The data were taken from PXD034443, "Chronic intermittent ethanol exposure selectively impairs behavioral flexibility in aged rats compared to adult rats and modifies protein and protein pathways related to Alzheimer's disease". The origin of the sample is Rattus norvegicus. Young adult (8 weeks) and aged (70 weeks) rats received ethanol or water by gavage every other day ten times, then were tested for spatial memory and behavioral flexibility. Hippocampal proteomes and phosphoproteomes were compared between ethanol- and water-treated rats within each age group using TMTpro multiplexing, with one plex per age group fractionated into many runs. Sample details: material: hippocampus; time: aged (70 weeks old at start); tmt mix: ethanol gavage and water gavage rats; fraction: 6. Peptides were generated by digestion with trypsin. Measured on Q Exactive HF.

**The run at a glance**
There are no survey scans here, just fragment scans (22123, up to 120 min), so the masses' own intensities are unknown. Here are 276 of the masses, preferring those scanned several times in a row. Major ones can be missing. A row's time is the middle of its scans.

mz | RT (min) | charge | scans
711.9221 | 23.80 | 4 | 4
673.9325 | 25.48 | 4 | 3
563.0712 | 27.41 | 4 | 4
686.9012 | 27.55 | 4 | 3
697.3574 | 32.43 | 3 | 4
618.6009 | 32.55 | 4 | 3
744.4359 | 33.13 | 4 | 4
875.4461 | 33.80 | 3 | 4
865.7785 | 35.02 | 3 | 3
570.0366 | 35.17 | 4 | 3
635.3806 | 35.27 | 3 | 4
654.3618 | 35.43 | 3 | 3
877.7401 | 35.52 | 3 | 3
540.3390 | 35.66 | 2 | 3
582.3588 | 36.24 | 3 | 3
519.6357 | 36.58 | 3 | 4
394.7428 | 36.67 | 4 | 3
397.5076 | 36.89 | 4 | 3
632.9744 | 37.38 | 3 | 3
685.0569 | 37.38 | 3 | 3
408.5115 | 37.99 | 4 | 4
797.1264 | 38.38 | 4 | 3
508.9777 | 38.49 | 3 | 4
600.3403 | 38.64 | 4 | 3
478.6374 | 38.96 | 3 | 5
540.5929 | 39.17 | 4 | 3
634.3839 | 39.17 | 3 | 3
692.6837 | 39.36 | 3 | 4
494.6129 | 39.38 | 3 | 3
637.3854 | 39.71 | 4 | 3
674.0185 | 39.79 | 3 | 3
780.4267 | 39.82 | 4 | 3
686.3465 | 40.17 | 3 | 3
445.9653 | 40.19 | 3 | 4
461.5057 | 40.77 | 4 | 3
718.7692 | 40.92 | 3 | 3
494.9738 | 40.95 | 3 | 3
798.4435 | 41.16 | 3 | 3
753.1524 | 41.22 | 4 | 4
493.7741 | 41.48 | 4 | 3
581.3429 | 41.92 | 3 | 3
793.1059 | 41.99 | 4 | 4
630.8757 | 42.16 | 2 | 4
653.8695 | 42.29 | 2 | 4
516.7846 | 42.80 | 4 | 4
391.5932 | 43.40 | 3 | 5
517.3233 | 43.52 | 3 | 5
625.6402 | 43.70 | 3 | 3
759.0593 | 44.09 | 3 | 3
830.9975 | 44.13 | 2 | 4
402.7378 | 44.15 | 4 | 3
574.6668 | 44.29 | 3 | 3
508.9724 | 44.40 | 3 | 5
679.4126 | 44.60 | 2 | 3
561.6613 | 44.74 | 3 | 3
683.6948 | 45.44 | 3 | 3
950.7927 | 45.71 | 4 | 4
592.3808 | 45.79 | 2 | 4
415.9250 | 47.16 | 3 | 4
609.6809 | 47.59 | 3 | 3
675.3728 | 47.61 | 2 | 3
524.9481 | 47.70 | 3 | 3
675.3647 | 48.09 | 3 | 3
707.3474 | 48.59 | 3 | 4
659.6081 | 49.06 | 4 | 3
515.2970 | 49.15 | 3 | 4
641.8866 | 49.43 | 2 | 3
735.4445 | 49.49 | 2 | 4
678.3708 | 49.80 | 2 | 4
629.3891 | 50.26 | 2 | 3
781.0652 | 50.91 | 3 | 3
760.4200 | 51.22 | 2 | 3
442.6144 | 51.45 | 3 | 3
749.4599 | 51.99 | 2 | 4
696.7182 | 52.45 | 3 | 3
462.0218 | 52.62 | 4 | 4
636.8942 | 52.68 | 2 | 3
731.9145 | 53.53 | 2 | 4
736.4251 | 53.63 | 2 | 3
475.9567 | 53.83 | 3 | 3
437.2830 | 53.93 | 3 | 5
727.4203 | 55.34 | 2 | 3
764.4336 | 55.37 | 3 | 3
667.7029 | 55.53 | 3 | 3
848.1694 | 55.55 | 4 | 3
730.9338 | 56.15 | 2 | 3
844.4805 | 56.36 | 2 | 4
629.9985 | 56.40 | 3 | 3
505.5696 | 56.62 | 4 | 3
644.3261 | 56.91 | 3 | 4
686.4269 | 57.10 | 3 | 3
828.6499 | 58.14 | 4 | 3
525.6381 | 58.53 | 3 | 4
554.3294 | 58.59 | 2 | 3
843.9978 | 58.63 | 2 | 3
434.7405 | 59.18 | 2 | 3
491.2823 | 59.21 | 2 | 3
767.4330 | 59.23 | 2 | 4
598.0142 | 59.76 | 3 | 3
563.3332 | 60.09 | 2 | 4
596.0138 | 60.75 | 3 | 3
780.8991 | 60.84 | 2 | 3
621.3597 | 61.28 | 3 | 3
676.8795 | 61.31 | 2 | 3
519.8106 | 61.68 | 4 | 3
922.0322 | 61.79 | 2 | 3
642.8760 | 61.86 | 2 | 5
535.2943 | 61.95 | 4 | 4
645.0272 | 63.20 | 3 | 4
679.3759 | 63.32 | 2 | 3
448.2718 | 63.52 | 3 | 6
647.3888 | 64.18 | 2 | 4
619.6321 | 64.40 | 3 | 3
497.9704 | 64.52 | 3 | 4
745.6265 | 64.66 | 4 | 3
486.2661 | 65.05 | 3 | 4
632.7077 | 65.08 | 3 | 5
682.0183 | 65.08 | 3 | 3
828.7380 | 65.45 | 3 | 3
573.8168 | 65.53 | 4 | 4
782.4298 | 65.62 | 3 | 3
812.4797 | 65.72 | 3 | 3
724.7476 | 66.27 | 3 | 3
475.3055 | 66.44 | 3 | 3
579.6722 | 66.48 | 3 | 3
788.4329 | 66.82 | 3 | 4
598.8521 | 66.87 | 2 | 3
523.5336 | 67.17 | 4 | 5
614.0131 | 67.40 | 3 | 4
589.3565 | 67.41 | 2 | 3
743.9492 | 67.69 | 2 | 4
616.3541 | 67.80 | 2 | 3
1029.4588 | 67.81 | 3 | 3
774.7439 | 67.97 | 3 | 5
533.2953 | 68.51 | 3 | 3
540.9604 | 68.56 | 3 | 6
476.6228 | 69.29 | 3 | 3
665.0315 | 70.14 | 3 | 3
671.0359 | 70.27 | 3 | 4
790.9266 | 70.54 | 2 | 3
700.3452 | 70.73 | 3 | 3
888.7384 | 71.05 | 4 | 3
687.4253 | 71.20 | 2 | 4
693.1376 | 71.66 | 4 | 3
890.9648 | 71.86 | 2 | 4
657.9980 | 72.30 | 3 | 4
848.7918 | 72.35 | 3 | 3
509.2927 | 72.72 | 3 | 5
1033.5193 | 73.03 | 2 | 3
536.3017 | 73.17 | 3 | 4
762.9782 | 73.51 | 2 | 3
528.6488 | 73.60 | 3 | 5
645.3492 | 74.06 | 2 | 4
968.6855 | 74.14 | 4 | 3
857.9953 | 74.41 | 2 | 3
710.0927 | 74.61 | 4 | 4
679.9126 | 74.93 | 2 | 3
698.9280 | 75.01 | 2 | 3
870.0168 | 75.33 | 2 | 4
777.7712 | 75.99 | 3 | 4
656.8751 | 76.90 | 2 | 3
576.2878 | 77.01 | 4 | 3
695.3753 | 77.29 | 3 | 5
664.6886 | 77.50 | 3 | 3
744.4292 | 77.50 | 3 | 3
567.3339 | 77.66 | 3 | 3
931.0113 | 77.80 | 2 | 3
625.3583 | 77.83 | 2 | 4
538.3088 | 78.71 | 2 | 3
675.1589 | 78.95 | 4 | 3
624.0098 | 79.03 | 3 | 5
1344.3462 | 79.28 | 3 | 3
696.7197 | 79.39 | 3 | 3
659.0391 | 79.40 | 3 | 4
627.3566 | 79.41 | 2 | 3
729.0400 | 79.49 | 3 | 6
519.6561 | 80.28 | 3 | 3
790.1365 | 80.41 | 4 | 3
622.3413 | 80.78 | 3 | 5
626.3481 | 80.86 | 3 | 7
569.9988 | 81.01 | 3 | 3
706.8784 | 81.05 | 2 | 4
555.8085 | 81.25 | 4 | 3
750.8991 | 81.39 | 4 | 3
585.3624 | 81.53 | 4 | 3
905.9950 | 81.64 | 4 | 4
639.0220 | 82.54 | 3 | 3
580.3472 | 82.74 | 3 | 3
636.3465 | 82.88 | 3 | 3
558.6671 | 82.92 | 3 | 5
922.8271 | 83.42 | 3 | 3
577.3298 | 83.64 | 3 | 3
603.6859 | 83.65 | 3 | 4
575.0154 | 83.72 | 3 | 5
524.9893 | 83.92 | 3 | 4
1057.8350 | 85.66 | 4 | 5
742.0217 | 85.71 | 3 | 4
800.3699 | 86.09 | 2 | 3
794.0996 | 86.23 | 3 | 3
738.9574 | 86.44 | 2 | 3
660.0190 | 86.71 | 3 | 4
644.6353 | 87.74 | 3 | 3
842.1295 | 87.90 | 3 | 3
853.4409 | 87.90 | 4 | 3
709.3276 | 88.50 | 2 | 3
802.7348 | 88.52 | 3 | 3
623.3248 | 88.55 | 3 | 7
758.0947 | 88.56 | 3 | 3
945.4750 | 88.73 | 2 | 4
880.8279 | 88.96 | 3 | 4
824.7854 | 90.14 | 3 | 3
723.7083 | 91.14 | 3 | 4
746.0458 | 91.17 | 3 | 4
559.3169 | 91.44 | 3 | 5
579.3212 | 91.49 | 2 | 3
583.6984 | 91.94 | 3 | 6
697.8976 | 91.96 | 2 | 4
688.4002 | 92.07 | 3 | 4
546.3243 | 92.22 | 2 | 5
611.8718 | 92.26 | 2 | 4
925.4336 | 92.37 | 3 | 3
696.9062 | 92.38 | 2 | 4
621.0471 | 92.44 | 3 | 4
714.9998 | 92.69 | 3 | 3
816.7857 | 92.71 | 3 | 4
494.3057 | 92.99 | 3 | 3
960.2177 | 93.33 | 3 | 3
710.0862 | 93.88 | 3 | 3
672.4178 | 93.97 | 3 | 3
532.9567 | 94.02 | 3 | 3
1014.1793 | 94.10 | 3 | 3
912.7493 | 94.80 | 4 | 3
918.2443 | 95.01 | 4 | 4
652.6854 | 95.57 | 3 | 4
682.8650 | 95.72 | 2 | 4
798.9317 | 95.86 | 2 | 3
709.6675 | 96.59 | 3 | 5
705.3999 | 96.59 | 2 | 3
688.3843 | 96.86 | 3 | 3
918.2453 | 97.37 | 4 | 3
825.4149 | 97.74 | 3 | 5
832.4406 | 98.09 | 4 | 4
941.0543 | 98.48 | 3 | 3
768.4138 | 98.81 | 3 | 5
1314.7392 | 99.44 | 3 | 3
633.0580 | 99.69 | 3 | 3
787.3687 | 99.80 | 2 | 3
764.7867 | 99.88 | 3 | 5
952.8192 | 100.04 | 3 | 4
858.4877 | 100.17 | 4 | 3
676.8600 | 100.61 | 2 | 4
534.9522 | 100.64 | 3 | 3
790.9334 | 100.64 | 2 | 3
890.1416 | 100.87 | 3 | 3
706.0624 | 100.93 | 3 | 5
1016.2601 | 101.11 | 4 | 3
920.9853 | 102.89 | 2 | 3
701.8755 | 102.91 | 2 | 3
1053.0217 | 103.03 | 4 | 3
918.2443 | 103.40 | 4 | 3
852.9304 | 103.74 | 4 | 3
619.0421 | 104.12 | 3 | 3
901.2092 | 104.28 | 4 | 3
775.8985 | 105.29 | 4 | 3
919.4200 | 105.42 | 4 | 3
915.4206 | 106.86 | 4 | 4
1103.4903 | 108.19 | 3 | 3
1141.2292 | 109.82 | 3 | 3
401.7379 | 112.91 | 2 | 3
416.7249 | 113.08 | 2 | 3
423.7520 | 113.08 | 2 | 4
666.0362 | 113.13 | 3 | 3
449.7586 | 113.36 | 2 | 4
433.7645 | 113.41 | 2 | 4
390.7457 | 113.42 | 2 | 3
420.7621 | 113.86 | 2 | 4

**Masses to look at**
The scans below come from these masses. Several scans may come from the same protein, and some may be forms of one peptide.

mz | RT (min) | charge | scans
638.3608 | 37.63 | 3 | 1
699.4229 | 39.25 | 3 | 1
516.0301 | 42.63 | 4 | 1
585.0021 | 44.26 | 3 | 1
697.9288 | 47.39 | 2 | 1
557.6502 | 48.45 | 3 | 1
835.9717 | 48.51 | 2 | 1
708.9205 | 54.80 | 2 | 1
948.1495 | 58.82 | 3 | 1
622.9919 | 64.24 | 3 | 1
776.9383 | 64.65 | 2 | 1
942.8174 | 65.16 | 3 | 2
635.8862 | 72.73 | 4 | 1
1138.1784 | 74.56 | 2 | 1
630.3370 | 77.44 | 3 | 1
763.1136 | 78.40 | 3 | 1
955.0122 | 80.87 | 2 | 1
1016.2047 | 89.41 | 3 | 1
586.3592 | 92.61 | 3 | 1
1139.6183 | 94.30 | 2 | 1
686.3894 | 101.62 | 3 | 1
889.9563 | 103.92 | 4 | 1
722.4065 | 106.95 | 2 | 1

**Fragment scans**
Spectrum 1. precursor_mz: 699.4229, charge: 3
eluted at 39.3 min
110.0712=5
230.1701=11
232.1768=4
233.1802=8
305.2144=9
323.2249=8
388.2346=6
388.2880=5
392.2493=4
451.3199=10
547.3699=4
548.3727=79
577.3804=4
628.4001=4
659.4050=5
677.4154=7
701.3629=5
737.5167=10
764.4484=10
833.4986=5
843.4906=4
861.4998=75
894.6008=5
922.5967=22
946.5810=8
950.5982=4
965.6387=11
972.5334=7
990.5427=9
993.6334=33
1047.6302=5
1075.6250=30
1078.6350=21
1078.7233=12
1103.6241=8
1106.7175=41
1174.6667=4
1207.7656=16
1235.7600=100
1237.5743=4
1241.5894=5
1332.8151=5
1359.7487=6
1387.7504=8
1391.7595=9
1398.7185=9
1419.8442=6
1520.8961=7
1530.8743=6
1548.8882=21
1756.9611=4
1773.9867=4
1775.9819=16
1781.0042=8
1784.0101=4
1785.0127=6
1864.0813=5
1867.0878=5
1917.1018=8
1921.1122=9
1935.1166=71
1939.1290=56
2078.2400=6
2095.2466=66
Explained peaks: y1 +K[TMTpro] at 451.3199, y2 +P at 548.3727, y3 +E at 677.4154, y4 +S at 764.4484, y5 +P at 861.4998, y6 +E at 990.5427, y7 +L at 1103.6241, y8 +A at 1174.6667, y10 +GQ at 1359.7487, b1 +[TMTpro]-K[TMTpro] at 737.5167, b3 +GQ at 922.5967, b4 +A at 993.6334, b5 +L at 1106.7175, b6 +E at 1235.7600, b7 +P at 1332.8151, b8 +S at 1419.8442, b9 +E at 1548.8882, y3-H2O at 659.4050, y5-H2O at 843.4906, y6-H2O at 972.5334, b9-H2O at 1530.8743, a3 at 894.6008, a4 at 965.6387, a5 at 1078.7233, a6 at 1207.7656, a9 at 1520.8961, whole tag at 305.2144
Plausible peptides:
* [TMTpro]-K[TMTpro]GQALEPSEPK[TMTpro] - 0.99
From: Nuclear receptor subfamily 4 group A member 3 (Nr4a3, P51179)

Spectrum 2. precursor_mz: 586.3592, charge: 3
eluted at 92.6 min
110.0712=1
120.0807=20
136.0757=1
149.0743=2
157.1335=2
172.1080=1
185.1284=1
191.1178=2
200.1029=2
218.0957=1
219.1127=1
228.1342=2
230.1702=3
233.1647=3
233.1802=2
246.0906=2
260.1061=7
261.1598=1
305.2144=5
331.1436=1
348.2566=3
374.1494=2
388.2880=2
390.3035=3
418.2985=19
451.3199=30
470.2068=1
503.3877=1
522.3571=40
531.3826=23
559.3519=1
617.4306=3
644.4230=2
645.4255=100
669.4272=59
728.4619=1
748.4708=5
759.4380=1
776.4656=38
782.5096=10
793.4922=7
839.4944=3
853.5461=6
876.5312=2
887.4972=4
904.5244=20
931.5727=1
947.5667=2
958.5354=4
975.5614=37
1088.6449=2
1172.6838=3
Explained peaks: y1 +K[TMTpro] at 451.3199, y2 +A at 522.3571, y3 +F at 669.4272, y4 +I at 782.5096, y5 +A at 853.5461, b1 +[TMTpro]-L at 418.2985, b2 +I at 531.3826, b3 +N at 645.4255, b4 +M at 776.4656, b5 +Q at 904.5244, b6 +A at 975.5614, b7 +I at 1088.6449, b4-NH3 at 759.4380, b5-NH3 at 887.4972, b6-NH3 at 958.5354, a1 at 390.3035, a2 at 503.3877, a3 at 617.4306, a4 at 748.4708, a5 at 876.5312, a6 at 947.5667, AI-CO internal at 157.1335, QA-CO internal at 172.1080, AI internal at 185.1284, FA-CO internal at 191.1178, QA internal at 200.1029, NM-CO internal at 218.0957, FA internal at 219.1127, IN internal at 228.1342, IF-CO internal at 233.1647, NM internal at 246.0906, MQ internal at 260.1061, IF internal at 261.1598, MQA internal at 331.1436, NMQ internal at 374.1494, Imm-F at 120.0807, whole tag at 305.2144
Plausible peptides:
* [TMTpro]-LINMQAIFAK[TMTpro] - 0.99
From: Deoxyhypusine synthase (Dhps, Q6AY53)

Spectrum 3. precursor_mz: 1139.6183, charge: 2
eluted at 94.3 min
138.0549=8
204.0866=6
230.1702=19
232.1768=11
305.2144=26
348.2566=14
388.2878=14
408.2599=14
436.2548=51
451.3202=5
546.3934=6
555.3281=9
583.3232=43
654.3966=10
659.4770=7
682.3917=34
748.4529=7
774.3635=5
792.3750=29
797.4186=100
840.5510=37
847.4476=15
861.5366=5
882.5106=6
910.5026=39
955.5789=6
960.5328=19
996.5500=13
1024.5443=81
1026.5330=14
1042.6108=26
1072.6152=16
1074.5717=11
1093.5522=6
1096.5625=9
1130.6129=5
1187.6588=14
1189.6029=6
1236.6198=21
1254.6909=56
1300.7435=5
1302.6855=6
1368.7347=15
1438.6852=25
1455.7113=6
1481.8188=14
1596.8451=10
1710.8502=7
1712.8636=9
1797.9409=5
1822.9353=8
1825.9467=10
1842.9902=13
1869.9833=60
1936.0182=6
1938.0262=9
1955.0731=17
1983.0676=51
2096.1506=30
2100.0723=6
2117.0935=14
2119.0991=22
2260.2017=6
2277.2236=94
Explained peaks: y4 at 840.5510, y5 +D at 955.5789, y6 +S at 1042.6108, y8 +PD at 1254.6909, y9 +N at 1368.7347, y10 +L at 1481.8188, y11 +D at 1596.8451, y13 +FV at 1842.9902, b1 +[TMTpro]-M at 436.2548, b2 +F at 583.3232, b3 +V at 682.3917, b4 +D at 797.4186, b5 +L at 910.5026, b6 +N at 1024.5443, b8 +PD at 1236.6198, b10 +SD at 1438.6852, y13-NH3 at 1825.9467, a1 at 408.2599, a2 at 555.3281, a3 at 654.3966, a5 at 882.5106, a6 at 996.5500, precursor-H2O++ at 1130.6129, K[TMTpro]I internal at 546.3934, K[TMTpro]II internal at 659.4770, SDK[TMTpro]I internal at 748.4529, PDSDK[TMTpro] internal at 847.4476, PDSDK[TMTpro]I internal at 960.5328, whole tag at 305.2144
Plausible peptides:
* [TMTpro]-MFVDLNPDSDK[TMTpro]IIY - 0.99
From: Guanine nucleotide-binding protein subunit alpha-11 (Gna11, Q9JID2) (or a close relative)

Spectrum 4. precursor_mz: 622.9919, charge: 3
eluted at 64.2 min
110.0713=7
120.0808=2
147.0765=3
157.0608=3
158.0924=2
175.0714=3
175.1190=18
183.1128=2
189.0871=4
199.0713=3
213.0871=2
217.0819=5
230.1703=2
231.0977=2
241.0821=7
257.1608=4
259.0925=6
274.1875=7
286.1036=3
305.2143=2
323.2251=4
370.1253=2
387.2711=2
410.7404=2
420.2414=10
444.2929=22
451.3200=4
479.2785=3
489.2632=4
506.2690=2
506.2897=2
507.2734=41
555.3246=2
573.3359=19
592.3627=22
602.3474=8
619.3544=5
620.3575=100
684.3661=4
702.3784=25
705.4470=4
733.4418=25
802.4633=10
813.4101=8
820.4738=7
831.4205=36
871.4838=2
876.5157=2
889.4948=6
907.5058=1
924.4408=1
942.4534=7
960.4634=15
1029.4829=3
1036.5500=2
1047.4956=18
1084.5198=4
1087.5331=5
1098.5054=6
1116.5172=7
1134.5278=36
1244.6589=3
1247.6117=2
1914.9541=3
Explained peaks: y1 +R at 175.1190, y2 +V at 274.1875, y3 +L at 387.2711, y4 +G at 444.2929, y5 +E at 573.3359, y6 +E at 702.3784, y7 +E at 831.4205, y8 +E at 960.4634, y9 +S at 1047.4956, y10 +S at 1134.5278, y11 +I at 1247.6117, b1 +[TMTpro]-D at 420.2414, b2 +S at 507.2734, b3 +L at 620.3575, b4 +I at 733.4418, b5 +S at 820.4738, b6 +S at 907.5058, b7 +E at 1036.5500, y1-NH3 at 158.0924, y2-NH3 at 257.1608, y5-H2O at 555.3246, y6-H2O at 684.3661, y7-H2O at 813.4101, y8-H2O at 942.4534, y9-H2O at 1029.4829, y10-H2O at 1116.5172, b2-H2O at 489.2632, b3-H2O at 602.3474, b5-H2O at 802.4633, b6-H2O at 889.4948, a2 at 479.2785, a3 at 592.3627, a4 at 705.4470, SS-CO internal at 147.0765, SS-H2O internal at 157.0608, SS internal at 175.0714, SE-CO internal at 189.0871, SE-H2O internal at 199.0713, SE internal at 217.0819, EE-CO internal at 231.0977, EE-H2O internal at 241.0821, EE internal at 259.0925, whole tag at 305.2143
Plausible peptides:
* [TMTpro]-DSLISSEEEEGLVR - 0.99
From: Metabotropic glutamate receptor 5 (Grm5, P31424)

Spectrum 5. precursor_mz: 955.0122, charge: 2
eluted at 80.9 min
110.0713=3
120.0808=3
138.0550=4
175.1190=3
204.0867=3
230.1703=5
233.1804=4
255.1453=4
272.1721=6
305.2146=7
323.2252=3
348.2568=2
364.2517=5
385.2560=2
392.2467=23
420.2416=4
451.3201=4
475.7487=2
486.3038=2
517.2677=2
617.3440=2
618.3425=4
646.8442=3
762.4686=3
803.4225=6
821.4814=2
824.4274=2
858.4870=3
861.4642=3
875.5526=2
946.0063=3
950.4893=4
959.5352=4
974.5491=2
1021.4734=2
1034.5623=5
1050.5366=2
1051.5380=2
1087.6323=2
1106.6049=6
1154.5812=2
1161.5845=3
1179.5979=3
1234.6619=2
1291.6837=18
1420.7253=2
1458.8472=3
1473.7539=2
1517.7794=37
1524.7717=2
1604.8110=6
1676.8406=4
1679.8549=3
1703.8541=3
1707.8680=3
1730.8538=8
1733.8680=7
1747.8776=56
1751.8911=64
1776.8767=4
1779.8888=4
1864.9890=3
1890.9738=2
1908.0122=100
Explained peaks: y1 +R at 175.1190, y2 +P at 272.1721, y3 +L at 385.2560, y4 +T at 486.3038, y5 +M at 617.3440, y7 +QL at 858.4870, y8 +T at 959.5352, y9 +F at 1106.6049, y10 +Q at 1234.6619, y11 +G at 1291.6837, y12 +E at 1420.7253, y13 +P at 1517.7794, b1 +[TMTpro]-S at 392.2467, b3 +PE at 618.3425, b5 +GQ at 803.4225, b6 +F at 950.4893, b7 +T at 1051.5380, b8 +Q at 1179.5979, b11 +LMT at 1524.7717, y2-NH3 at 255.1453, b8-H2O at 1161.5845, a1 at 364.2517, precursor-H2O++ at 946.0063, Imm-F at 120.0808, whole tag at 305.2146
Plausible peptides:
* [TMTpro]-SPEGQFTQLMTLPR - 0.99
From: Phosphatidate cytidylyltransferase, mitochondrial (Tamm41, D3ZKT0)

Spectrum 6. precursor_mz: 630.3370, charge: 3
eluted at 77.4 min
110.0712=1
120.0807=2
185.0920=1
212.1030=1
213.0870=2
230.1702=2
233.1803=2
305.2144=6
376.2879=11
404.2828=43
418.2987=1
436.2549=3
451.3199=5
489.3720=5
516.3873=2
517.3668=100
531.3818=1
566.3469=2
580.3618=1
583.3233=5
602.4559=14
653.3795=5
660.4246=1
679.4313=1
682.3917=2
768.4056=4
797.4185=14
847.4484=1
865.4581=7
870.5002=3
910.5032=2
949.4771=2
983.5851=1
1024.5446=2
Against scan 3, the neutral mass is about 389.23 Da lighter. The peaks in common include that scan's b1, b2, b3, b4, b5 and b6. Shifted by that mass: that scan's y4 to 451.3199 (y1 here), y5 to 566.3469 (y2 here), y6 to 653.3795 (y3 here), y8 to 865.4581 (y5 here).
Explained peaks: y1 +K[TMTpro] at 451.3199, y2 +D at 566.3469, y3 +S at 653.3795, y4 +D at 768.4056, y5 +P at 865.4581, b1 +[TMTpro]-M at 436.2549, b2 +F at 583.3233, b3 +V at 682.3917, b4 +D at 797.4185, b5 +L at 910.5032, b6 +N at 1024.5446, y5-H2O at 847.4484, Imm-F at 120.0807, whole tag at 305.2144
Plausible peptides:
* [TMTpro]-MFVDLNPDSDK[TMTpro] - 0.99
From: Guanine nucleotide-binding protein subunit alpha-11 (Gna11, Q9JID2) (or a close relative)

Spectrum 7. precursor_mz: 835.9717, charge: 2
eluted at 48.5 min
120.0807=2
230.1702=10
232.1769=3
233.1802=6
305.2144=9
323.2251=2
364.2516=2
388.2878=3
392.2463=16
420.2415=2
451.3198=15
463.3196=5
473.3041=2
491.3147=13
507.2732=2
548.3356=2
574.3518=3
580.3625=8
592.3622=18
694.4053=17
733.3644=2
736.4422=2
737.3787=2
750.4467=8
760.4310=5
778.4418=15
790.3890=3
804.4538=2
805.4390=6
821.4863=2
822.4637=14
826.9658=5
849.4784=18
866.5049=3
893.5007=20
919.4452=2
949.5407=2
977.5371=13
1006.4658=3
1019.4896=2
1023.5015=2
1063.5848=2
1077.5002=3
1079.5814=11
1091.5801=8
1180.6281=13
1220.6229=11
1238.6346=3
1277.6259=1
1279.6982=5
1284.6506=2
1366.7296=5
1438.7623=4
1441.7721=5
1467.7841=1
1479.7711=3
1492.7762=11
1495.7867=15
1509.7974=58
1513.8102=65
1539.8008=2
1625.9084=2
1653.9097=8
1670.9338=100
Explained peaks: y1 +K[TMTpro] at 451.3198, y2 +E at 580.3625, y3 +N at 694.4053, y4 +Q at 822.4637, y5 +A at 893.5007, y6 +W at 1079.5814, y7 +T at 1180.6281, y8 +V at 1279.6982, b1 +[TMTpro]-S at 392.2463, b2 +V at 491.3147, b3 +T at 592.3622, b4 +W at 778.4418, b5 +A at 849.4784, b6 +Q at 977.5371, b7 +N at 1091.5801, b8 +E at 1220.6229, y4-H2O at 804.4538, y4-NH3 at 805.4390, b2-H2O at 473.3041, b3-H2O at 574.3518, b4-H2O at 760.4310, a1 at 364.2516, a2 at 463.3196, a4 at 750.4467, a5 at 821.4863, a6 at 949.5407, a7 at 1063.5848, precursor-H2O++ at 826.9658, precursor at 1670.9338, whole tag at 305.2144
Plausible peptides:
* [TMTpro]-SVTWAQNEK[TMTpro] - 0.99
From: Metabotropic glutamate receptor 5 (Grm5, P31424)

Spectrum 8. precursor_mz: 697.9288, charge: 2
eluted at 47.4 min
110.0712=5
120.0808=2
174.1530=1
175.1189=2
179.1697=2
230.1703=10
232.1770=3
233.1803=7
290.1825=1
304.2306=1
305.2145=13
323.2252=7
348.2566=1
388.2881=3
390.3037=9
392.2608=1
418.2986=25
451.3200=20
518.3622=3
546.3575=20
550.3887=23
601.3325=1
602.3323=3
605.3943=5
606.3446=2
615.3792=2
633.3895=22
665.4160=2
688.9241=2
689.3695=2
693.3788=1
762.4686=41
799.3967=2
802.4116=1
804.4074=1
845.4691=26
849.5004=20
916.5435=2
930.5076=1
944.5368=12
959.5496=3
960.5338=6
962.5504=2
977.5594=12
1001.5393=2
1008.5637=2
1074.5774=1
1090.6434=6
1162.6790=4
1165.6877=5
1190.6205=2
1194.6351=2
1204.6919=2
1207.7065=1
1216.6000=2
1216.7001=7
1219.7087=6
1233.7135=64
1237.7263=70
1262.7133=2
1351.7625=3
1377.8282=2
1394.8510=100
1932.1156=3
Explained peaks: y1 +K[TMTpro] at 451.3200, y2 +V at 550.3887, y3 +D at 665.4160, y4 +P at 762.4686, y5 +S at 849.5004, y6 +Q at 977.5594, b1 +[TMTpro]-L at 418.2986, b2 +Q at 546.3575, b3 +S at 633.3895, b5 +PD at 845.4691, b6 +V at 944.5368, y6-H2O at 959.5496, y6-NH3 at 960.5338, b3-H2O at 615.3792, a1 at 390.3037, a2 at 518.3622, a3 at 605.3943, a6 at 916.5435, precursor-H2O++ at 688.9241, precursor at 1394.8510, whole tag at 305.2145
Plausible peptides:
* [TMTpro]-LQSPDVK[TMTpro] - 0.99
From: Metabotropic glutamate receptor 5 (Grm5, P31424)

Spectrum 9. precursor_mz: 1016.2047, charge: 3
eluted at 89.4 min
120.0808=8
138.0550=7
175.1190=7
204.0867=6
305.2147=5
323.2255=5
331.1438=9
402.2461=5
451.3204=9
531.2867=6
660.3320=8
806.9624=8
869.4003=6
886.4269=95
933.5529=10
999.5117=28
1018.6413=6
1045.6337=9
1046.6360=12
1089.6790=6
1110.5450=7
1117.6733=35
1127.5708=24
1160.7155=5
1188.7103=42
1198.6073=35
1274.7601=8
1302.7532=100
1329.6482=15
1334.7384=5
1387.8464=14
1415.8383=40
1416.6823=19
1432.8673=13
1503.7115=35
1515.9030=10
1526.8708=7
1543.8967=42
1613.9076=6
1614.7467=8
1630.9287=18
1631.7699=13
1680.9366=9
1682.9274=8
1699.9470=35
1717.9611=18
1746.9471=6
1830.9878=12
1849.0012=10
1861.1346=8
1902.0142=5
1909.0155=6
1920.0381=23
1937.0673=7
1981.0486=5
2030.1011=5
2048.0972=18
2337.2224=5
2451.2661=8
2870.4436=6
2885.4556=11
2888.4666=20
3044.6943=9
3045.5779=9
Explained peaks: y1 +R at 175.1190, y3 +LN at 402.2461, y4 +E at 531.2867, y5 +E at 660.3320, y7 +PE at 886.4269, y8 +L at 999.5117, y9 +Q at 1127.5708, y10 +A at 1198.6073, y11 +M at 1329.6482, y12 +S at 1416.6823, y13 +S at 1503.7115, y14 +Q at 1631.7699, b5 at 933.5529, b6 +L at 1046.6360, b7 +A at 1117.6733, b8 +A at 1188.7103, b9 +N at 1302.7532, b10 +L at 1415.8383, b11 +Q at 1543.8967, b12 +S at 1630.9287, b13 +S at 1717.9611, b14 +M at 1849.0012, b15 +A at 1920.0381, b16 +Q at 2048.0972, y7-NH3 at 869.4003, y9-NH3 at 1110.5450, y14-NH3 at 1614.7467, b11-NH3 at 1526.8708, b12-NH3 at 1613.9076, b12-H2O++ at 806.9624, b13-H2O at 1699.9470, b14-H2O at 1830.9878, b15-H2O at 1902.0142, b16-H2O at 2030.1011, a6 at 1018.6413, a7 at 1089.6790, a8 at 1160.7155, a9 at 1274.7601, a10 at 1387.8464, a11 at 1515.9030, MAQ internal at 331.1438, whole tag at 305.2147
Plausible peptides:
* [TMTpro]-RVEMLLAANLQSSMAQLPEEELNR - 0.99
From: Huntingtin (Htt, P51111)

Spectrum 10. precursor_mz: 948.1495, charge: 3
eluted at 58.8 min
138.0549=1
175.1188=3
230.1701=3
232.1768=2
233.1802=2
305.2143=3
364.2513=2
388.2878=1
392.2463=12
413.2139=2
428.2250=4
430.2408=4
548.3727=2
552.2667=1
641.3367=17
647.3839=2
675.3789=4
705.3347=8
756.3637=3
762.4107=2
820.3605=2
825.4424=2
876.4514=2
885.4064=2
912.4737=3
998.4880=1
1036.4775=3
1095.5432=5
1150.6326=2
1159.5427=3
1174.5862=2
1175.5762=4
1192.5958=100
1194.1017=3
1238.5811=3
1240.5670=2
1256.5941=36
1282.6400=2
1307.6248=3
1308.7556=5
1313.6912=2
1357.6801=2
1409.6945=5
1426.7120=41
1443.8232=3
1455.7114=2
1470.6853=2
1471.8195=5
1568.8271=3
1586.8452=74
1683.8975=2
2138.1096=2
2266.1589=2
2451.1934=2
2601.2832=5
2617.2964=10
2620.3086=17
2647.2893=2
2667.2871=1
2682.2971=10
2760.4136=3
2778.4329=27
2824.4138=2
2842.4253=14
Explained peaks: y1 +R at 175.1188, y4 +PSA at 430.2408, y7 +GAM[Oxidation] at 705.3347, y8 +D at 820.3605, y11 +PLE at 1159.5427, y12 +P at 1256.5941, y19 at 2451.1934, b1 +[TMTpro]-S at 392.2463, b3 +PW at 675.3789, b4 +S at 762.4107, b5 +N at 876.4514, b6 +K[TMTpro] at 1308.7556, b7 +Y at 1471.8195, b8 +D at 1586.8452, b9 +P at 1683.8975, b13 at 2138.1096, b15 +GA at 2266.1589, y4-NH3 at 413.2139, y7-CH4SO at 641.3367, y8-CH4SO at 756.3637, y9-CH4SO at 885.4064, y10-CH4SO at 998.4880, y11-CH4SO at 1095.5432, y12-CH4SO at 1192.5958, y12-H2O at 1238.5811, y13-CH4SO at 1307.6248, y14-CH4SO at 1470.6853, b8-H2O at 1568.8271, a1 at 364.2513, a3 at 647.3839, a7 at 1443.8232, precursor at 2842.4253, PPLED internal at 552.2667, NK[TMTpro]YD internal at 825.4424, whole tag at 305.2143
Plausible peptides:
* [TMTpro]-SPWSNK[TMTpro]YDPPLEDGAM[Oxidation]PSAR - 0.99
From: F-actin-capping protein subunit beta (Capzb, Q5XI32)

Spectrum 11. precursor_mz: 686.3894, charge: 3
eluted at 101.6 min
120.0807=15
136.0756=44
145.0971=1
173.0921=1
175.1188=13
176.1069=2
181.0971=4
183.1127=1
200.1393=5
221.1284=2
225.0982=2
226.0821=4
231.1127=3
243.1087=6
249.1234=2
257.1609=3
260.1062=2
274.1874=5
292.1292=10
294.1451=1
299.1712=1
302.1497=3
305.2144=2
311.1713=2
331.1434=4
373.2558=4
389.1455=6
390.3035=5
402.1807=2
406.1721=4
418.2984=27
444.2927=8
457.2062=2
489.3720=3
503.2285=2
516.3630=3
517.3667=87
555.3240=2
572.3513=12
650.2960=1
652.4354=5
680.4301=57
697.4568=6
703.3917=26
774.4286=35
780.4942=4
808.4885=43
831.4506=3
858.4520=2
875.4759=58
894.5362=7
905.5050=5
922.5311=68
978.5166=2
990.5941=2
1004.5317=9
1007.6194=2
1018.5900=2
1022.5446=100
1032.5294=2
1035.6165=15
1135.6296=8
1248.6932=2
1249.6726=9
Explained peaks: y1 +R at 175.1188, y2 +V at 274.1874, y3 +V at 373.2558, y4 +A at 444.2927, y5 +Q at 572.3513, y6 +M at 703.3917, y7 +A at 774.4286, y8 +T at 875.4759, y9 +F at 1022.5446, y10 +I at 1135.6296, y11 +N at 1249.6726, b1 +[TMTpro]-L at 418.2984, b2 +V at 517.3667, b3 +Y at 680.4301, b4 +Q at 808.4885, b5 +N at 922.5311, b6 +I at 1035.6165, y2-NH3 at 257.1609, y5-NH3 at 555.3240, y8-NH3 at 858.4520, y9-H2O at 1004.5317, b5-NH3 at 905.5050, b6-NH3 at 1018.5900, a1 at 390.3035, a2 at 489.3720, a3 at 652.4354, a4 at 780.4942, a5 at 894.5362, a6 at 1007.6194, TA-CO internal at 145.0971, TA internal at 173.0921, FT-CO internal at 221.1284, FT-H2O internal at 231.1127, QN internal at 243.1087, FT internal at 249.1234, MQ internal at 260.1062, YQ internal at 292.1292, QAV internal at 299.1712, AMQ internal at 331.1434, AMQA internal at 402.1807, YQN internal at 406.1721, Imm-F at 120.0807, Imm-Y at 136.0756, whole tag at 305.2144
Plausible peptides:
* [TMTpro]-LVYQNIFTAMQAVVR - 0.99
From: Guanine nucleotide-binding protein subunit alpha-11 (Gna11, Q9JID2)

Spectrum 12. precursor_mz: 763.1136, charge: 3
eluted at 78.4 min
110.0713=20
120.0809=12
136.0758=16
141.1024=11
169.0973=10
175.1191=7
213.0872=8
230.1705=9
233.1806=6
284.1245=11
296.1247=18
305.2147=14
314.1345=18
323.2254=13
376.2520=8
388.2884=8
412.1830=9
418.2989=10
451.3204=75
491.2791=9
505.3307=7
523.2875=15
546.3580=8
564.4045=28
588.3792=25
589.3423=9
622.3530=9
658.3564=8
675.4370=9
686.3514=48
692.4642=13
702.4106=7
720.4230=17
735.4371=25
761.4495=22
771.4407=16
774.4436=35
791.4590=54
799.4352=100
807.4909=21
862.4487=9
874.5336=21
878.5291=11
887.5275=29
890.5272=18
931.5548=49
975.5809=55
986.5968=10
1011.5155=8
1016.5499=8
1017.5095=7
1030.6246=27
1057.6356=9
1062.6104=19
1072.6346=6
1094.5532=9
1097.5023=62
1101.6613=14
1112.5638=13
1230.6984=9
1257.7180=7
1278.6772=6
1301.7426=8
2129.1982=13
Explained peaks: y1 +K[TMTpro] at 451.3204, y2 +H at 588.3792, y4 +GE at 774.4436, y5 +L at 887.5275, y6 +V at 986.5968, y7 +A at 1057.6356, y9 +AE at 1257.7180, b1 +[TMTpro]-L at 418.2989, b2 +Q at 546.3580, b4 +SQ at 761.4495, b5 +L at 874.5336, b6 +G at 931.5548, b7 +V at 1030.6246, b8 +A at 1101.6613, b9 +E at 1230.6984, b10 +A at 1301.7426, Imm-H at 110.0713, whole tag at 305.2147
Plausible peptides:
* [TMTpro]-LQSQLGVAEAVLGEHK[TMTpro] - 0.99
From: FYVE and coiled-coil domain-containing protein 1 (Fyco1, D3Z9D2)
Probably mixed in: [TMTpro]-AM[Oxidation]YLPDTLSPADQLK[TMTpro]/3 at m/z 763.09, with b2 at 523.2875, y2 at 564.4045, b3 at 686.3514, y3 at 692.4642, b4 at 799.4352, y4 at 807.4909, y5 at 878.5291, y6 at 975.5809, b6 at 1011.5155, y7 at 1062.6104, b7 at 1112.5638

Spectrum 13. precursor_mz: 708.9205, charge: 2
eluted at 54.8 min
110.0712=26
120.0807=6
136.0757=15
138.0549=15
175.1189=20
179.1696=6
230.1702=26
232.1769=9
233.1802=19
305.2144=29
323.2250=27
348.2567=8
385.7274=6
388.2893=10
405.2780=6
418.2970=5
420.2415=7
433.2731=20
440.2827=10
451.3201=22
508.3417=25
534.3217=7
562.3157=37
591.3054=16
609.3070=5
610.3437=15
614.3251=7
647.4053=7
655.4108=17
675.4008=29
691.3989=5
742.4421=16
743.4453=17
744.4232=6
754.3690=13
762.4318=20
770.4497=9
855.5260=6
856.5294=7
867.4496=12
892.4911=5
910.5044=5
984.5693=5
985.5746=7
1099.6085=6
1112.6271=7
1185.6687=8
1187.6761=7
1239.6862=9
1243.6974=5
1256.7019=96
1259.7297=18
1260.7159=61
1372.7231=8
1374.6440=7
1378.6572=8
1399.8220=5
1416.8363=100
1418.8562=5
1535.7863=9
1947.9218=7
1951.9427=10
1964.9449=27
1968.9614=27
Explained peaks: y1 +K[TMTpro] at 451.3201, y2 +G at 508.3417, y3 +F at 655.4108, y4 +S at 742.4421, y5 +I at 855.5260, y6 +E at 984.5693, b1 +[TMTpro]-Q at 433.2731, b2 +E at 562.3157, b3 +I at 675.4008, b4 +S at 762.4318, b4-H2O at 744.4232, a1 at 405.2780, a2 at 534.3217, a3 at 647.4053, precursor at 1416.8363, Imm-F at 120.0807, whole tag at 305.2144
Plausible peptides:
* [TMTpro]-QEISFGK[TMTpro] - 0.99
From: T-box brain transcription factor 1 (Tbr1, D4A6N8)

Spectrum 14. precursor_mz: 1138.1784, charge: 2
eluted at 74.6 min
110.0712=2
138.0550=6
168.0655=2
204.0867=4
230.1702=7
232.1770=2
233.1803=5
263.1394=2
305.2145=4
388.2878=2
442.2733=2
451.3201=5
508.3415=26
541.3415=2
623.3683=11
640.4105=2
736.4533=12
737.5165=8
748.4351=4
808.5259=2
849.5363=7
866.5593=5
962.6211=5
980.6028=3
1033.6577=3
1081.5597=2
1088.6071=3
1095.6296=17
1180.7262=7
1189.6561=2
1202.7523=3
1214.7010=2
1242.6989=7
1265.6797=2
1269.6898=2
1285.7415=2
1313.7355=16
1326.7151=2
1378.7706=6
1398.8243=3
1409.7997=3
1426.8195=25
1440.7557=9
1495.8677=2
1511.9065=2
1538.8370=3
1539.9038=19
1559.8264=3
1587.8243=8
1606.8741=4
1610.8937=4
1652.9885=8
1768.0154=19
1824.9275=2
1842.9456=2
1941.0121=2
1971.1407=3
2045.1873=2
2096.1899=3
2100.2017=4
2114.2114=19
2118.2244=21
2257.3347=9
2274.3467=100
Explained peaks: y1 +K[TMTpro] at 451.3201, y2 +G at 508.3415, y3 +D at 623.3683, y4 +I at 736.4533, y5 +I at 849.5363, y6 +L at 962.6211, y7 +A at 1033.6577, y8 +F at 1180.7262, y10 +ND at 1409.7997, y11 +E at 1538.8370, b1 +[TMTpro]-K[TMTpro] at 737.5165, b2 +E at 866.5593, b3 +N at 980.6028, b4 +D at 1095.6296, b5 +F at 1242.6989, b6 +A at 1313.7355, b7 +L at 1426.8195, b8 +I at 1539.9038, b9 +I at 1652.9885, b10 +D at 1768.0154, a5 at 1214.7010, a6 at 1285.7415, a7 at 1398.8243, a8 at 1511.9065, whole tag at 305.2145
Plausible peptides:
* [TMTpro]-K[TMTpro]ENDFALIIDGK[TMTpro] - 0.99
From: Phospholipid-transporting ATPase (Atp8a1, A6JDA0)

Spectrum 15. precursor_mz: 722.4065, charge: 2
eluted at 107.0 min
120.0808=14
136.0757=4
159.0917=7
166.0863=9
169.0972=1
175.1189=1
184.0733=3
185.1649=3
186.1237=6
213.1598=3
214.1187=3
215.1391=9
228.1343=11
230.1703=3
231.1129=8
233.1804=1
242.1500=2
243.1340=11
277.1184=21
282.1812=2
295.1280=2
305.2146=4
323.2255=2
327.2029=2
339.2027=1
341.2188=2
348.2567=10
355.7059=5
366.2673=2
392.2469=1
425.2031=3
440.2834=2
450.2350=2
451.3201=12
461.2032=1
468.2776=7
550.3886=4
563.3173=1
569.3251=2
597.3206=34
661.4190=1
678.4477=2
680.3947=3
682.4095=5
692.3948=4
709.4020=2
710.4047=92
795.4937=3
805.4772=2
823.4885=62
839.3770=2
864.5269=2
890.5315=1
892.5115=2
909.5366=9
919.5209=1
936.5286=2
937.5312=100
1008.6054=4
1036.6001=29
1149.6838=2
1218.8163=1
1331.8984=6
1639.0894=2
Explained peaks: y1 +F at 166.0863, y2 +E at 295.1280, b1 +[TMTpro]-Y at 468.2776, b2 +E at 597.3206, b3 +L at 710.4047, b4 +L at 823.4885, b5 +N at 937.5312, b6 +V at 1036.6001, b7 +L at 1149.6838, y2-H2O at 277.1184, b3-H2O at 692.3948, b4-H2O at 805.4772, b5-H2O at 919.5209, a1 at 440.2834, a2 at 569.3251, a3 at 682.4095, a4 at 795.4937, a5 at 909.5366, a6 at 1008.6054, VL-CO internal at 185.1649, NV-CO internal at 186.1237, VL internal at 213.1598, NV internal at 214.1187, EL-CO internal at 215.1391, LN internal at 228.1343, EL internal at 243.1340, LNV internal at 327.2029, LLN internal at 341.2188, Imm-F at 120.0808, Imm-Y at 136.0757, whole tag at 305.2146
Plausible peptides:
* [TMTpro]-YELLNVLEF - 0.99
From: Phospholipid-transporting ATPase (Atp8a1, A6JDA0)

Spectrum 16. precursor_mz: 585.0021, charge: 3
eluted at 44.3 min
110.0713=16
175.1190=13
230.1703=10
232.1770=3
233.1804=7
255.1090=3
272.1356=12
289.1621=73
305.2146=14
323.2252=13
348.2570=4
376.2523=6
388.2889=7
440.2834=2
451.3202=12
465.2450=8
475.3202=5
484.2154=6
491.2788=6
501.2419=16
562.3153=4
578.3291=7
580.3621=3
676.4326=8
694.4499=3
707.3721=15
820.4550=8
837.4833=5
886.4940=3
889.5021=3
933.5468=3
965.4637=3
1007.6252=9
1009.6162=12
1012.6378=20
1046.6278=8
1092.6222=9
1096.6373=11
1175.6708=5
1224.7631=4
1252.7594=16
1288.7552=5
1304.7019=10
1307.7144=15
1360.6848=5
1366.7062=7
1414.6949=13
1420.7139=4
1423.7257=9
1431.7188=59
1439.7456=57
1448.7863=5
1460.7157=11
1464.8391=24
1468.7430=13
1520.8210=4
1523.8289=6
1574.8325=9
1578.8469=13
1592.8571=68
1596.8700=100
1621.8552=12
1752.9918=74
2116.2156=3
Explained peaks: y1 +R at 175.1190, y2 +N at 289.1621, y4 +PD at 501.2419, y5 +K[TMTpro] at 933.5468, y6 +L at 1046.6278, y7 +E at 1175.6708, y8 +L at 1288.7552, b1 +[TMTpro]-C[Carbamidomethyl] at 465.2450, b2 +L at 578.3291, b3 +E at 707.3721, b4 +L at 820.4550, b5 +K[TMTpro] at 1252.7594, b7 +PD at 1464.8391, y2-NH3 at 272.1356, y4-NH3 at 484.2154, a5 at 1224.7631, precursor at 1752.9918, whole tag at 305.2146
Plausible peptides:
* [TMTpro]-C[Carbamidomethyl]LELK[TMTpro]PDNR - 0.99
From: Peroxisomal targeting signal 1 receptor (Pex5, Q2M2R8)

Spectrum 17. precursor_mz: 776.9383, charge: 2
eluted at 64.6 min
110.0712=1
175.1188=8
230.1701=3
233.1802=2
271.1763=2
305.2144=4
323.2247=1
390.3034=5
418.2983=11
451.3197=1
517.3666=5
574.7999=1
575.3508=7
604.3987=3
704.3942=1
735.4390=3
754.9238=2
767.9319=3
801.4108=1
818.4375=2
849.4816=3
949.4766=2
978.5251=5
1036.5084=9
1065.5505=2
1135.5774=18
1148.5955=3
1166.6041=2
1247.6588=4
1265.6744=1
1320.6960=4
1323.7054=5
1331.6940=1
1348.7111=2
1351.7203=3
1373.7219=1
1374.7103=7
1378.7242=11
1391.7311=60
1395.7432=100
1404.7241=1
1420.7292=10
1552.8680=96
Explained peaks: y1 +R at 175.1188, y5 at 575.3508, y6 +E at 704.3942, y7 +N at 818.4375, y8 +M at 949.4766, y9 +S at 1036.5084, y10 +V at 1135.5774, b1 +[TMTpro]-I at 418.2983, b2 +V at 517.3666, b3 +S at 604.3987, b4 +M at 735.4390, b5 +N at 849.4816, b6 +E at 978.5251, b7 +S at 1065.5505, b8 +T at 1166.6041, b9 +V at 1265.6744, y2-NH3 at 271.1763, y7-NH3 at 801.4108, b8-H2O at 1148.5955, b9-H2O at 1247.6588, a1 at 390.3034, precursor-H2O++ at 767.9319, precursor at 1552.8680, whole tag at 305.2144
Plausible peptides:
* [TMTpro]-IVSMNESTVLR - 0.99
From: Phosphatidate cytidylyltransferase, mitochondrial (Tamm41, D3ZKT0)

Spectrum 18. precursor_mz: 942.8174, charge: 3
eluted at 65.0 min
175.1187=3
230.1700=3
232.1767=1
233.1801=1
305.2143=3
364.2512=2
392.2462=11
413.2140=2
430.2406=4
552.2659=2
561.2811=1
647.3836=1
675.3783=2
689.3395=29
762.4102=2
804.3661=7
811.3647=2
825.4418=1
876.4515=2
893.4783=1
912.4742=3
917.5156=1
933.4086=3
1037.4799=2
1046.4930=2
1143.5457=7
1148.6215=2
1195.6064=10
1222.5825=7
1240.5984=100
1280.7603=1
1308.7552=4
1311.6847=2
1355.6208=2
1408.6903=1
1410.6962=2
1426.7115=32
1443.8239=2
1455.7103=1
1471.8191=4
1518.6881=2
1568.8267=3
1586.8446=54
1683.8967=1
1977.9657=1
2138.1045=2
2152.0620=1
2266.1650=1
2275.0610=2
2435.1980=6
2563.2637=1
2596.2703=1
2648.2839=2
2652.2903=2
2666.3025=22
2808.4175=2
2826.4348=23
Compared with scan 10, the neutral mass is about 16.00 Da lighter. Shared peaks include that scan's b6, b7, b8, b9, b13, b15, y1 and y4. Moved by the same mass: that scan's y7 to 689.3395, y8 to 804.3661, y11 to 1143.5457, y12 to 1240.5984, y19 to 2435.1980.
Explained peaks: y1 +R at 175.1187, y4 +PSA at 430.2406, y5 +M at 561.2811, y7 +GA at 689.3395, y8 +D at 804.3661, y9 +E at 933.4086, y10 +L at 1046.4930, y11 +P at 1143.5457, y12 +P at 1240.5984, y13 +D at 1355.6208, y14 +Y at 1518.6881, y17 +SNK[TMTpro] at 2152.0620, y19 +PW at 2435.1980, b1 +[TMTpro]-S at 392.2462, b3 +PW at 675.3783, b4 +S at 762.4102, b5 +N at 876.4515, b6 +K[TMTpro] at 1308.7552, b7 +Y at 1471.8191, b8 +D at 1586.8446, b9 +P at 1683.8967, b13 at 2138.1045, b15 +GA at 2266.1650, y4-NH3 at 413.2140, y12-H2O at 1222.5825, b8-H2O at 1568.8267, b18-H2O at 2563.2637, a1 at 364.2512, a3 at 647.3836, a6 at 1280.7603, a7 at 1443.8239, precursor at 2826.4348, PPLED internal at 552.2659, NK[TMTpro]YD internal at 825.4418, PWSNK[TMTpro] internal at 917.5156, whole tag at 305.2143
Plausible peptides:
* [TMTpro]-SPWSNK[TMTpro]YDPPLEDGAMPSAR - 0.99
From: F-actin-capping protein subunit beta (Capzb, Q5XI32)

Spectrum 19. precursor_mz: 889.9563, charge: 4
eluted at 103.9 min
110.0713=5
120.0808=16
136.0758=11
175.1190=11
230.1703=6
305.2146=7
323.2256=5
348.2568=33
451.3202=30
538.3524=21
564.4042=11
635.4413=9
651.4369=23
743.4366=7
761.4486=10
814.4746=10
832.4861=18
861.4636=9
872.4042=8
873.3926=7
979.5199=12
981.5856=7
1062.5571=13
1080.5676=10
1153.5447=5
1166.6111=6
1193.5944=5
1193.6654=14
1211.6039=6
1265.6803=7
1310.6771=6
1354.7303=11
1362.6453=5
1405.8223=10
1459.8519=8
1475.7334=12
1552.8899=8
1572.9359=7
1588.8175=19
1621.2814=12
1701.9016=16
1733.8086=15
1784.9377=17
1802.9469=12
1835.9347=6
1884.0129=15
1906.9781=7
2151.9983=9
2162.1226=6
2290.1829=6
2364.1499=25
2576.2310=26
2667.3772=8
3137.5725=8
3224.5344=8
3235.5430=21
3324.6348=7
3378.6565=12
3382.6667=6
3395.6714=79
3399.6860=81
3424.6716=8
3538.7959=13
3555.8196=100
Explained peaks: y1 +K[TMTpro] at 451.3202, y2 +S at 538.3524, y3 +L at 651.4369, b4 at 761.4486, b5 +A at 832.4861, b6 +M[Oxidation] at 979.5199, b7 +T at 1080.5676, b8 +M at 1211.6039, b9 +V at 1310.6771, y12-H2O at 1701.9016, b4-H2O at 743.4366, b5-H2O at 814.4746, b7-H2O at 1062.5571, b8-H2O at 1193.5944, Imm-F at 120.0808, Imm-Y at 136.0758, whole tag at 305.2146
Plausible peptides:
* [TMTpro]-LNQTAM[Oxidation]TMVSFYEVEYTFDTNVLSK[TMTpro] isolated at M+1 - 0.90

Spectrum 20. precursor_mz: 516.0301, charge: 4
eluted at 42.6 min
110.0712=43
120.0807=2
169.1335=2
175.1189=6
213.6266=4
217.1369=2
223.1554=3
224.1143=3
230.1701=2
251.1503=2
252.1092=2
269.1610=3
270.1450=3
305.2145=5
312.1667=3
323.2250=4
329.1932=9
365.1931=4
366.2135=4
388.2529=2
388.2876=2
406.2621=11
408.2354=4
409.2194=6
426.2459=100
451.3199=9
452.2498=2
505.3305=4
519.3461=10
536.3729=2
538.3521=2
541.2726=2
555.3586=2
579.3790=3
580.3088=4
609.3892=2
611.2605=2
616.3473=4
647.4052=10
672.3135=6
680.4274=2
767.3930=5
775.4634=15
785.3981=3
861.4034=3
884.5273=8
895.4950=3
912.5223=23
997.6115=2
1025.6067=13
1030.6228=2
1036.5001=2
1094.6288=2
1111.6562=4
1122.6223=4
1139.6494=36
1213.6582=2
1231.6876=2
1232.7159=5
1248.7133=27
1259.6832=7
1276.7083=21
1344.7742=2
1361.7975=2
Explained peaks: y1 +R at 175.1189, y3 +PG at 329.1932, y4 +P at 426.2459, y4++ at 213.6266, y5 +D at 541.2726, y6 +M at 672.3135, y7 +I at 785.3981, y9 +NH at 1036.5001, b1 +[TMTpro]-T at 406.2621, b2 +L at 519.3461, b3 +Q at 647.4052, b4 +Q at 775.4634, b5 +H at 912.5223, b6 +I at 1025.6067, b7 +N at 1139.6494, b8 +H at 1276.7083, y3-NH3 at 312.1667, y4-H2O at 408.2354, y4-NH3 at 409.2194, y7-H2O at 767.3930, b5-NH3 at 895.4950, b7-NH3 at 1122.6223, b8-NH3 at 1259.6832, a5 at 884.5273, a6 at 997.6115, a7 at 1111.6562, a8 at 1248.7133, HI-CO internal at 223.1554, NH-CO internal at 224.1143, HI internal at 251.1503, NH internal at 252.1092, HIN internal at 365.1931, Imm-H at 110.0712, whole tag at 305.2145
Plausible peptides:
* [TMTpro]-TLQQHINHIMDPPGR - 0.99
From: Phosphatidate cytidylyltransferase, mitochondrial (Tamm41, D3ZKT0)

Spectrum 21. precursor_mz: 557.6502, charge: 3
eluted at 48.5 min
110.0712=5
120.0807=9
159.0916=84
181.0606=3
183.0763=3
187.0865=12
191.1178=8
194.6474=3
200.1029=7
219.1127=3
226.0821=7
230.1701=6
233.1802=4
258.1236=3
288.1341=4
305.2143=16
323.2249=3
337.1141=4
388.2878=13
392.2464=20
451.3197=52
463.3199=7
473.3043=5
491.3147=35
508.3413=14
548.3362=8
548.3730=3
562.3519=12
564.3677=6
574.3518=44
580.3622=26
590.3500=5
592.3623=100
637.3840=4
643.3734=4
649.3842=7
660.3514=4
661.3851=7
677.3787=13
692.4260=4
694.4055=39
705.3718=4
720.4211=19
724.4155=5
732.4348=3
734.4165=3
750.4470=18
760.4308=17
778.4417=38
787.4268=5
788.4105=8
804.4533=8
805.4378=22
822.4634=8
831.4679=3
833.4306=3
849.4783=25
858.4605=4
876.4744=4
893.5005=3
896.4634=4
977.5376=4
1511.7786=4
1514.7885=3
The same neutral mass as scan 7, at another charge and at about the same time. Recurring here: that scan's b4, b5, b6, y1, y2, y3, y4 and y5.
Explained peaks: y1 +K[TMTpro] at 451.3197, y2 +E at 580.3622, y3 +N at 694.4055, y4 +Q at 822.4634, y5 +A at 893.5005, b1 +[TMTpro]-S at 392.2464, b2 +V at 491.3147, b3 +T at 592.3623, b4 +W at 778.4417, b5 +A at 849.4783, b6 +Q at 977.5376, y2-H2O at 562.3519, y3-NH3 at 677.3787, y4-H2O at 804.4533, y4-NH3 at 805.4378, y5-NH3 at 876.4744, b2-H2O at 473.3043, b3-H2O at 574.3518, b4-H2O at 760.4308, b5-H2O at 831.4679, a2 at 463.3199, a3 at 564.3677, a4 at 750.4470, AQ internal at 200.1029, WA internal at 258.1236, TW internal at 288.1341, Imm-W at 159.0916, whole tag at 305.2143
Plausible peptides:
* [TMTpro]-SVTWAQNEK[TMTpro] - 0.99
From: Metabotropic glutamate receptor 5 (Grm5, P31424)

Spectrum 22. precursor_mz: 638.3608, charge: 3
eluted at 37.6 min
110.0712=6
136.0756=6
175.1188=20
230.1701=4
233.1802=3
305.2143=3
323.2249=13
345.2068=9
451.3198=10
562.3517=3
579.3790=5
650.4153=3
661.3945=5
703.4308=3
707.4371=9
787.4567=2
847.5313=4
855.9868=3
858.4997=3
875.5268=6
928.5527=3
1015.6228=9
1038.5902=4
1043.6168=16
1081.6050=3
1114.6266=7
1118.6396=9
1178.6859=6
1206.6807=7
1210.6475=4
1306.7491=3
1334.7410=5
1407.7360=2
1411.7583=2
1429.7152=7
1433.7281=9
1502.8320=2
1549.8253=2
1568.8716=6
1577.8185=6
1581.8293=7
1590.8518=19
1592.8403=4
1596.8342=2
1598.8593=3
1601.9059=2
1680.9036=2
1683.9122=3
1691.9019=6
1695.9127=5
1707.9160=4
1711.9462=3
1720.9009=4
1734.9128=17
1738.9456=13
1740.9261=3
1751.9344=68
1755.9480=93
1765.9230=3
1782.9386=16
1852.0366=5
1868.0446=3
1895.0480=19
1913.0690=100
Explained peaks: none made
Plausible peptides: no peptide assigned
Seems to contain ions of: [TMTpro]-RAEITPAYGAQK[TMTpro]/3 at m/z 638.38, with y1 at 451.3198, y2 at 579.3790, y3 at 650.4153, b3 at 661.3945, y4 at 707.4371, b5 at 875.5268, y7 at 1038.5902, b7 at 1043.6168, b8 at 1206.6807, b10 at 1334.7410

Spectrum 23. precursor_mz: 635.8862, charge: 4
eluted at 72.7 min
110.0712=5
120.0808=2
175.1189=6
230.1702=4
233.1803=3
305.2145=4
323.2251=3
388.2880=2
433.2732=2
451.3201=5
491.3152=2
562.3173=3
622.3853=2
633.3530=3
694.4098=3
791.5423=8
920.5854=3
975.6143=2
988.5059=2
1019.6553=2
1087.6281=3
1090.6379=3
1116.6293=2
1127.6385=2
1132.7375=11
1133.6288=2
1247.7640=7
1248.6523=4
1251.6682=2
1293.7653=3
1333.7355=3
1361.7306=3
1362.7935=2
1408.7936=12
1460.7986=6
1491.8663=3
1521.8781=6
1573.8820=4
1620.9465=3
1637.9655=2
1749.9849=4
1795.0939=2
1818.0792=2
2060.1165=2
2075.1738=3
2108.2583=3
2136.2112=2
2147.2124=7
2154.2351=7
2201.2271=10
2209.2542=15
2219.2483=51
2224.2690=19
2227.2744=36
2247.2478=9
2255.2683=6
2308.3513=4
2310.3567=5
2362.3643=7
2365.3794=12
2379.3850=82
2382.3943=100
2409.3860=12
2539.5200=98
Explained peaks: y1 +R at 175.1189, y4 +ALK[TMTpro] at 791.5423, y5 +E at 920.5854, y6 +V at 1019.6553, y7 +L at 1132.7375, y8 +D at 1247.7640, y9 +N[Deamidated] at 1362.7935, y10 +K[TMTpro] at 1795.0939, y13 +EAL at 2108.2583, b1 +[TMTpro]-Q at 433.2732, b2 +E at 562.3173, b3 +A at 633.3530, b6 +LK[TMTpro]N[Deamidated] at 1293.7653, b7 +D at 1408.7936, b8 +L at 1521.8781, b9 +V at 1620.9465, b10 +E at 1749.9849, whole tag at 305.2145
Plausible peptides:
* [TMTpro]-QEALK[TMTpro]N[Deamidated]DLVEALK[TMTpro]R - 0.90
From: F-actin-capping protein subunit beta (Capzb, Q5XI32)

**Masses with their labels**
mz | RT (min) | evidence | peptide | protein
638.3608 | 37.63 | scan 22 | not assigned | -
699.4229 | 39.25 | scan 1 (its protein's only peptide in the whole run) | [TMTpro]-K[TMTpro]GQALEPSEPK[TMTpro] | Nr4a3 (rests on one peptide)
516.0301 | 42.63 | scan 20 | [TMTpro]-TLQQHINHIMDPPGR | Tamm41
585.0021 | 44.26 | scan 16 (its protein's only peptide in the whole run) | [TMTpro]-C[Carbamidomethyl]LELK[TMTpro]PDNR | Pex5 (rests on one peptide)
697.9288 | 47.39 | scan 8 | [TMTpro]-LQSPDVK[TMTpro] | Grm5
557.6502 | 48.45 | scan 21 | [TMTpro]-SVTWAQNEK[TMTpro] | Grm5
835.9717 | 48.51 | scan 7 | [TMTpro]-SVTWAQNEK[TMTpro] | Grm5
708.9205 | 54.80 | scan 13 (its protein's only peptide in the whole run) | [TMTpro]-QEISFGK[TMTpro] | Tbr1 (rests on one peptide)
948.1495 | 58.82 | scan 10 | [TMTpro]-SPWSNK[TMTpro]YDPPLEDGAM[Oxidation]PSAR | Capzb
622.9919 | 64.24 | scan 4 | [TMTpro]-DSLISSEEEEGLVR | Grm5
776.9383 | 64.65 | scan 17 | [TMTpro]-IVSMNESTVLR | Tamm41
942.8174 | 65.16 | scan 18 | [TMTpro]-SPWSNK[TMTpro]YDPPLEDGAMPSAR | Capzb
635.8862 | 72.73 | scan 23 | [TMTpro]-QEALK[TMTpro]N[Deamidated]DLVEALK[TMTpro]R | Capzb
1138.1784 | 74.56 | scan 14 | [TMTpro]-K[TMTpro]ENDFALIIDGK[TMTpro] | Atp8a1
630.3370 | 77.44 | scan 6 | [TMTpro]-MFVDLNPDSDK[TMTpro] | Gna11 (or a close relative)
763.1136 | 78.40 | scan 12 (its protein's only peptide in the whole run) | [TMTpro]-LQSQLGVAEAVLGEHK[TMTpro] | Fyco1 (rests on one peptide)
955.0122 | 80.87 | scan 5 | [TMTpro]-SPEGQFTQLMTLPR | Tamm41
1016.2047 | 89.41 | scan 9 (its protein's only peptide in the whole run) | [TMTpro]-RVEMLLAANLQSSMAQLPEEELNR | Htt (rests on one peptide)
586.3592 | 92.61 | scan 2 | [TMTpro]-LINMQAIFAK[TMTpro] | Dhps
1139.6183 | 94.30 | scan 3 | [TMTpro]-MFVDLNPDSDK[TMTpro]IIY | Gna11 (or a close relative)
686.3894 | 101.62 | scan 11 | [TMTpro]-LVYQNIFTAMQAVVR | Gna11
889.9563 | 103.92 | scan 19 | [TMTpro]-LNQTAM[Oxidation]TMVSFYEVEYTFDTNVLSK[TMTpro] isolated at M+1 | -
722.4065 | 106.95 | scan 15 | [TMTpro]-YELLNVLEF | Atp8a1

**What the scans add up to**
- Scans 3, 6 and 11: 3 peptides of Guanine nucleotide-binding protein subunit alpha-11 (Gna11, Q9JID2). These scans cover residues 78-92 and 312-325 of its 359 residues. 2 of the peptides could also come from a close relative.
- Scans 4, 7, 8 and 21: 3 peptides of Metabotropic glutamate receptor 5 (Grm5, P31424). These scans cover residues 115-128, 328-334 and 913-921 of its 1203 residues.
- Scans 5, 17 and 20: 3 peptides of Phosphatidate cytidylyltransferase, mitochondrial (Tamm41, D3ZKT0). These scans cover residues 140-150 and 240-268 of its 337 residues.
- Scans 10, 18 and 23: 2 peptides of F-actin-capping protein subunit beta (Capzb, Q5XI32). These scans cover residues 73-92 and 255-268 of its 272 residues.
- Scans 14 and 15: 2 peptides of Phospholipid-transporting ATPase (Atp8a1, A6JDA0). These scans cover residues 526-534 and 721-732 of its 1088 residues.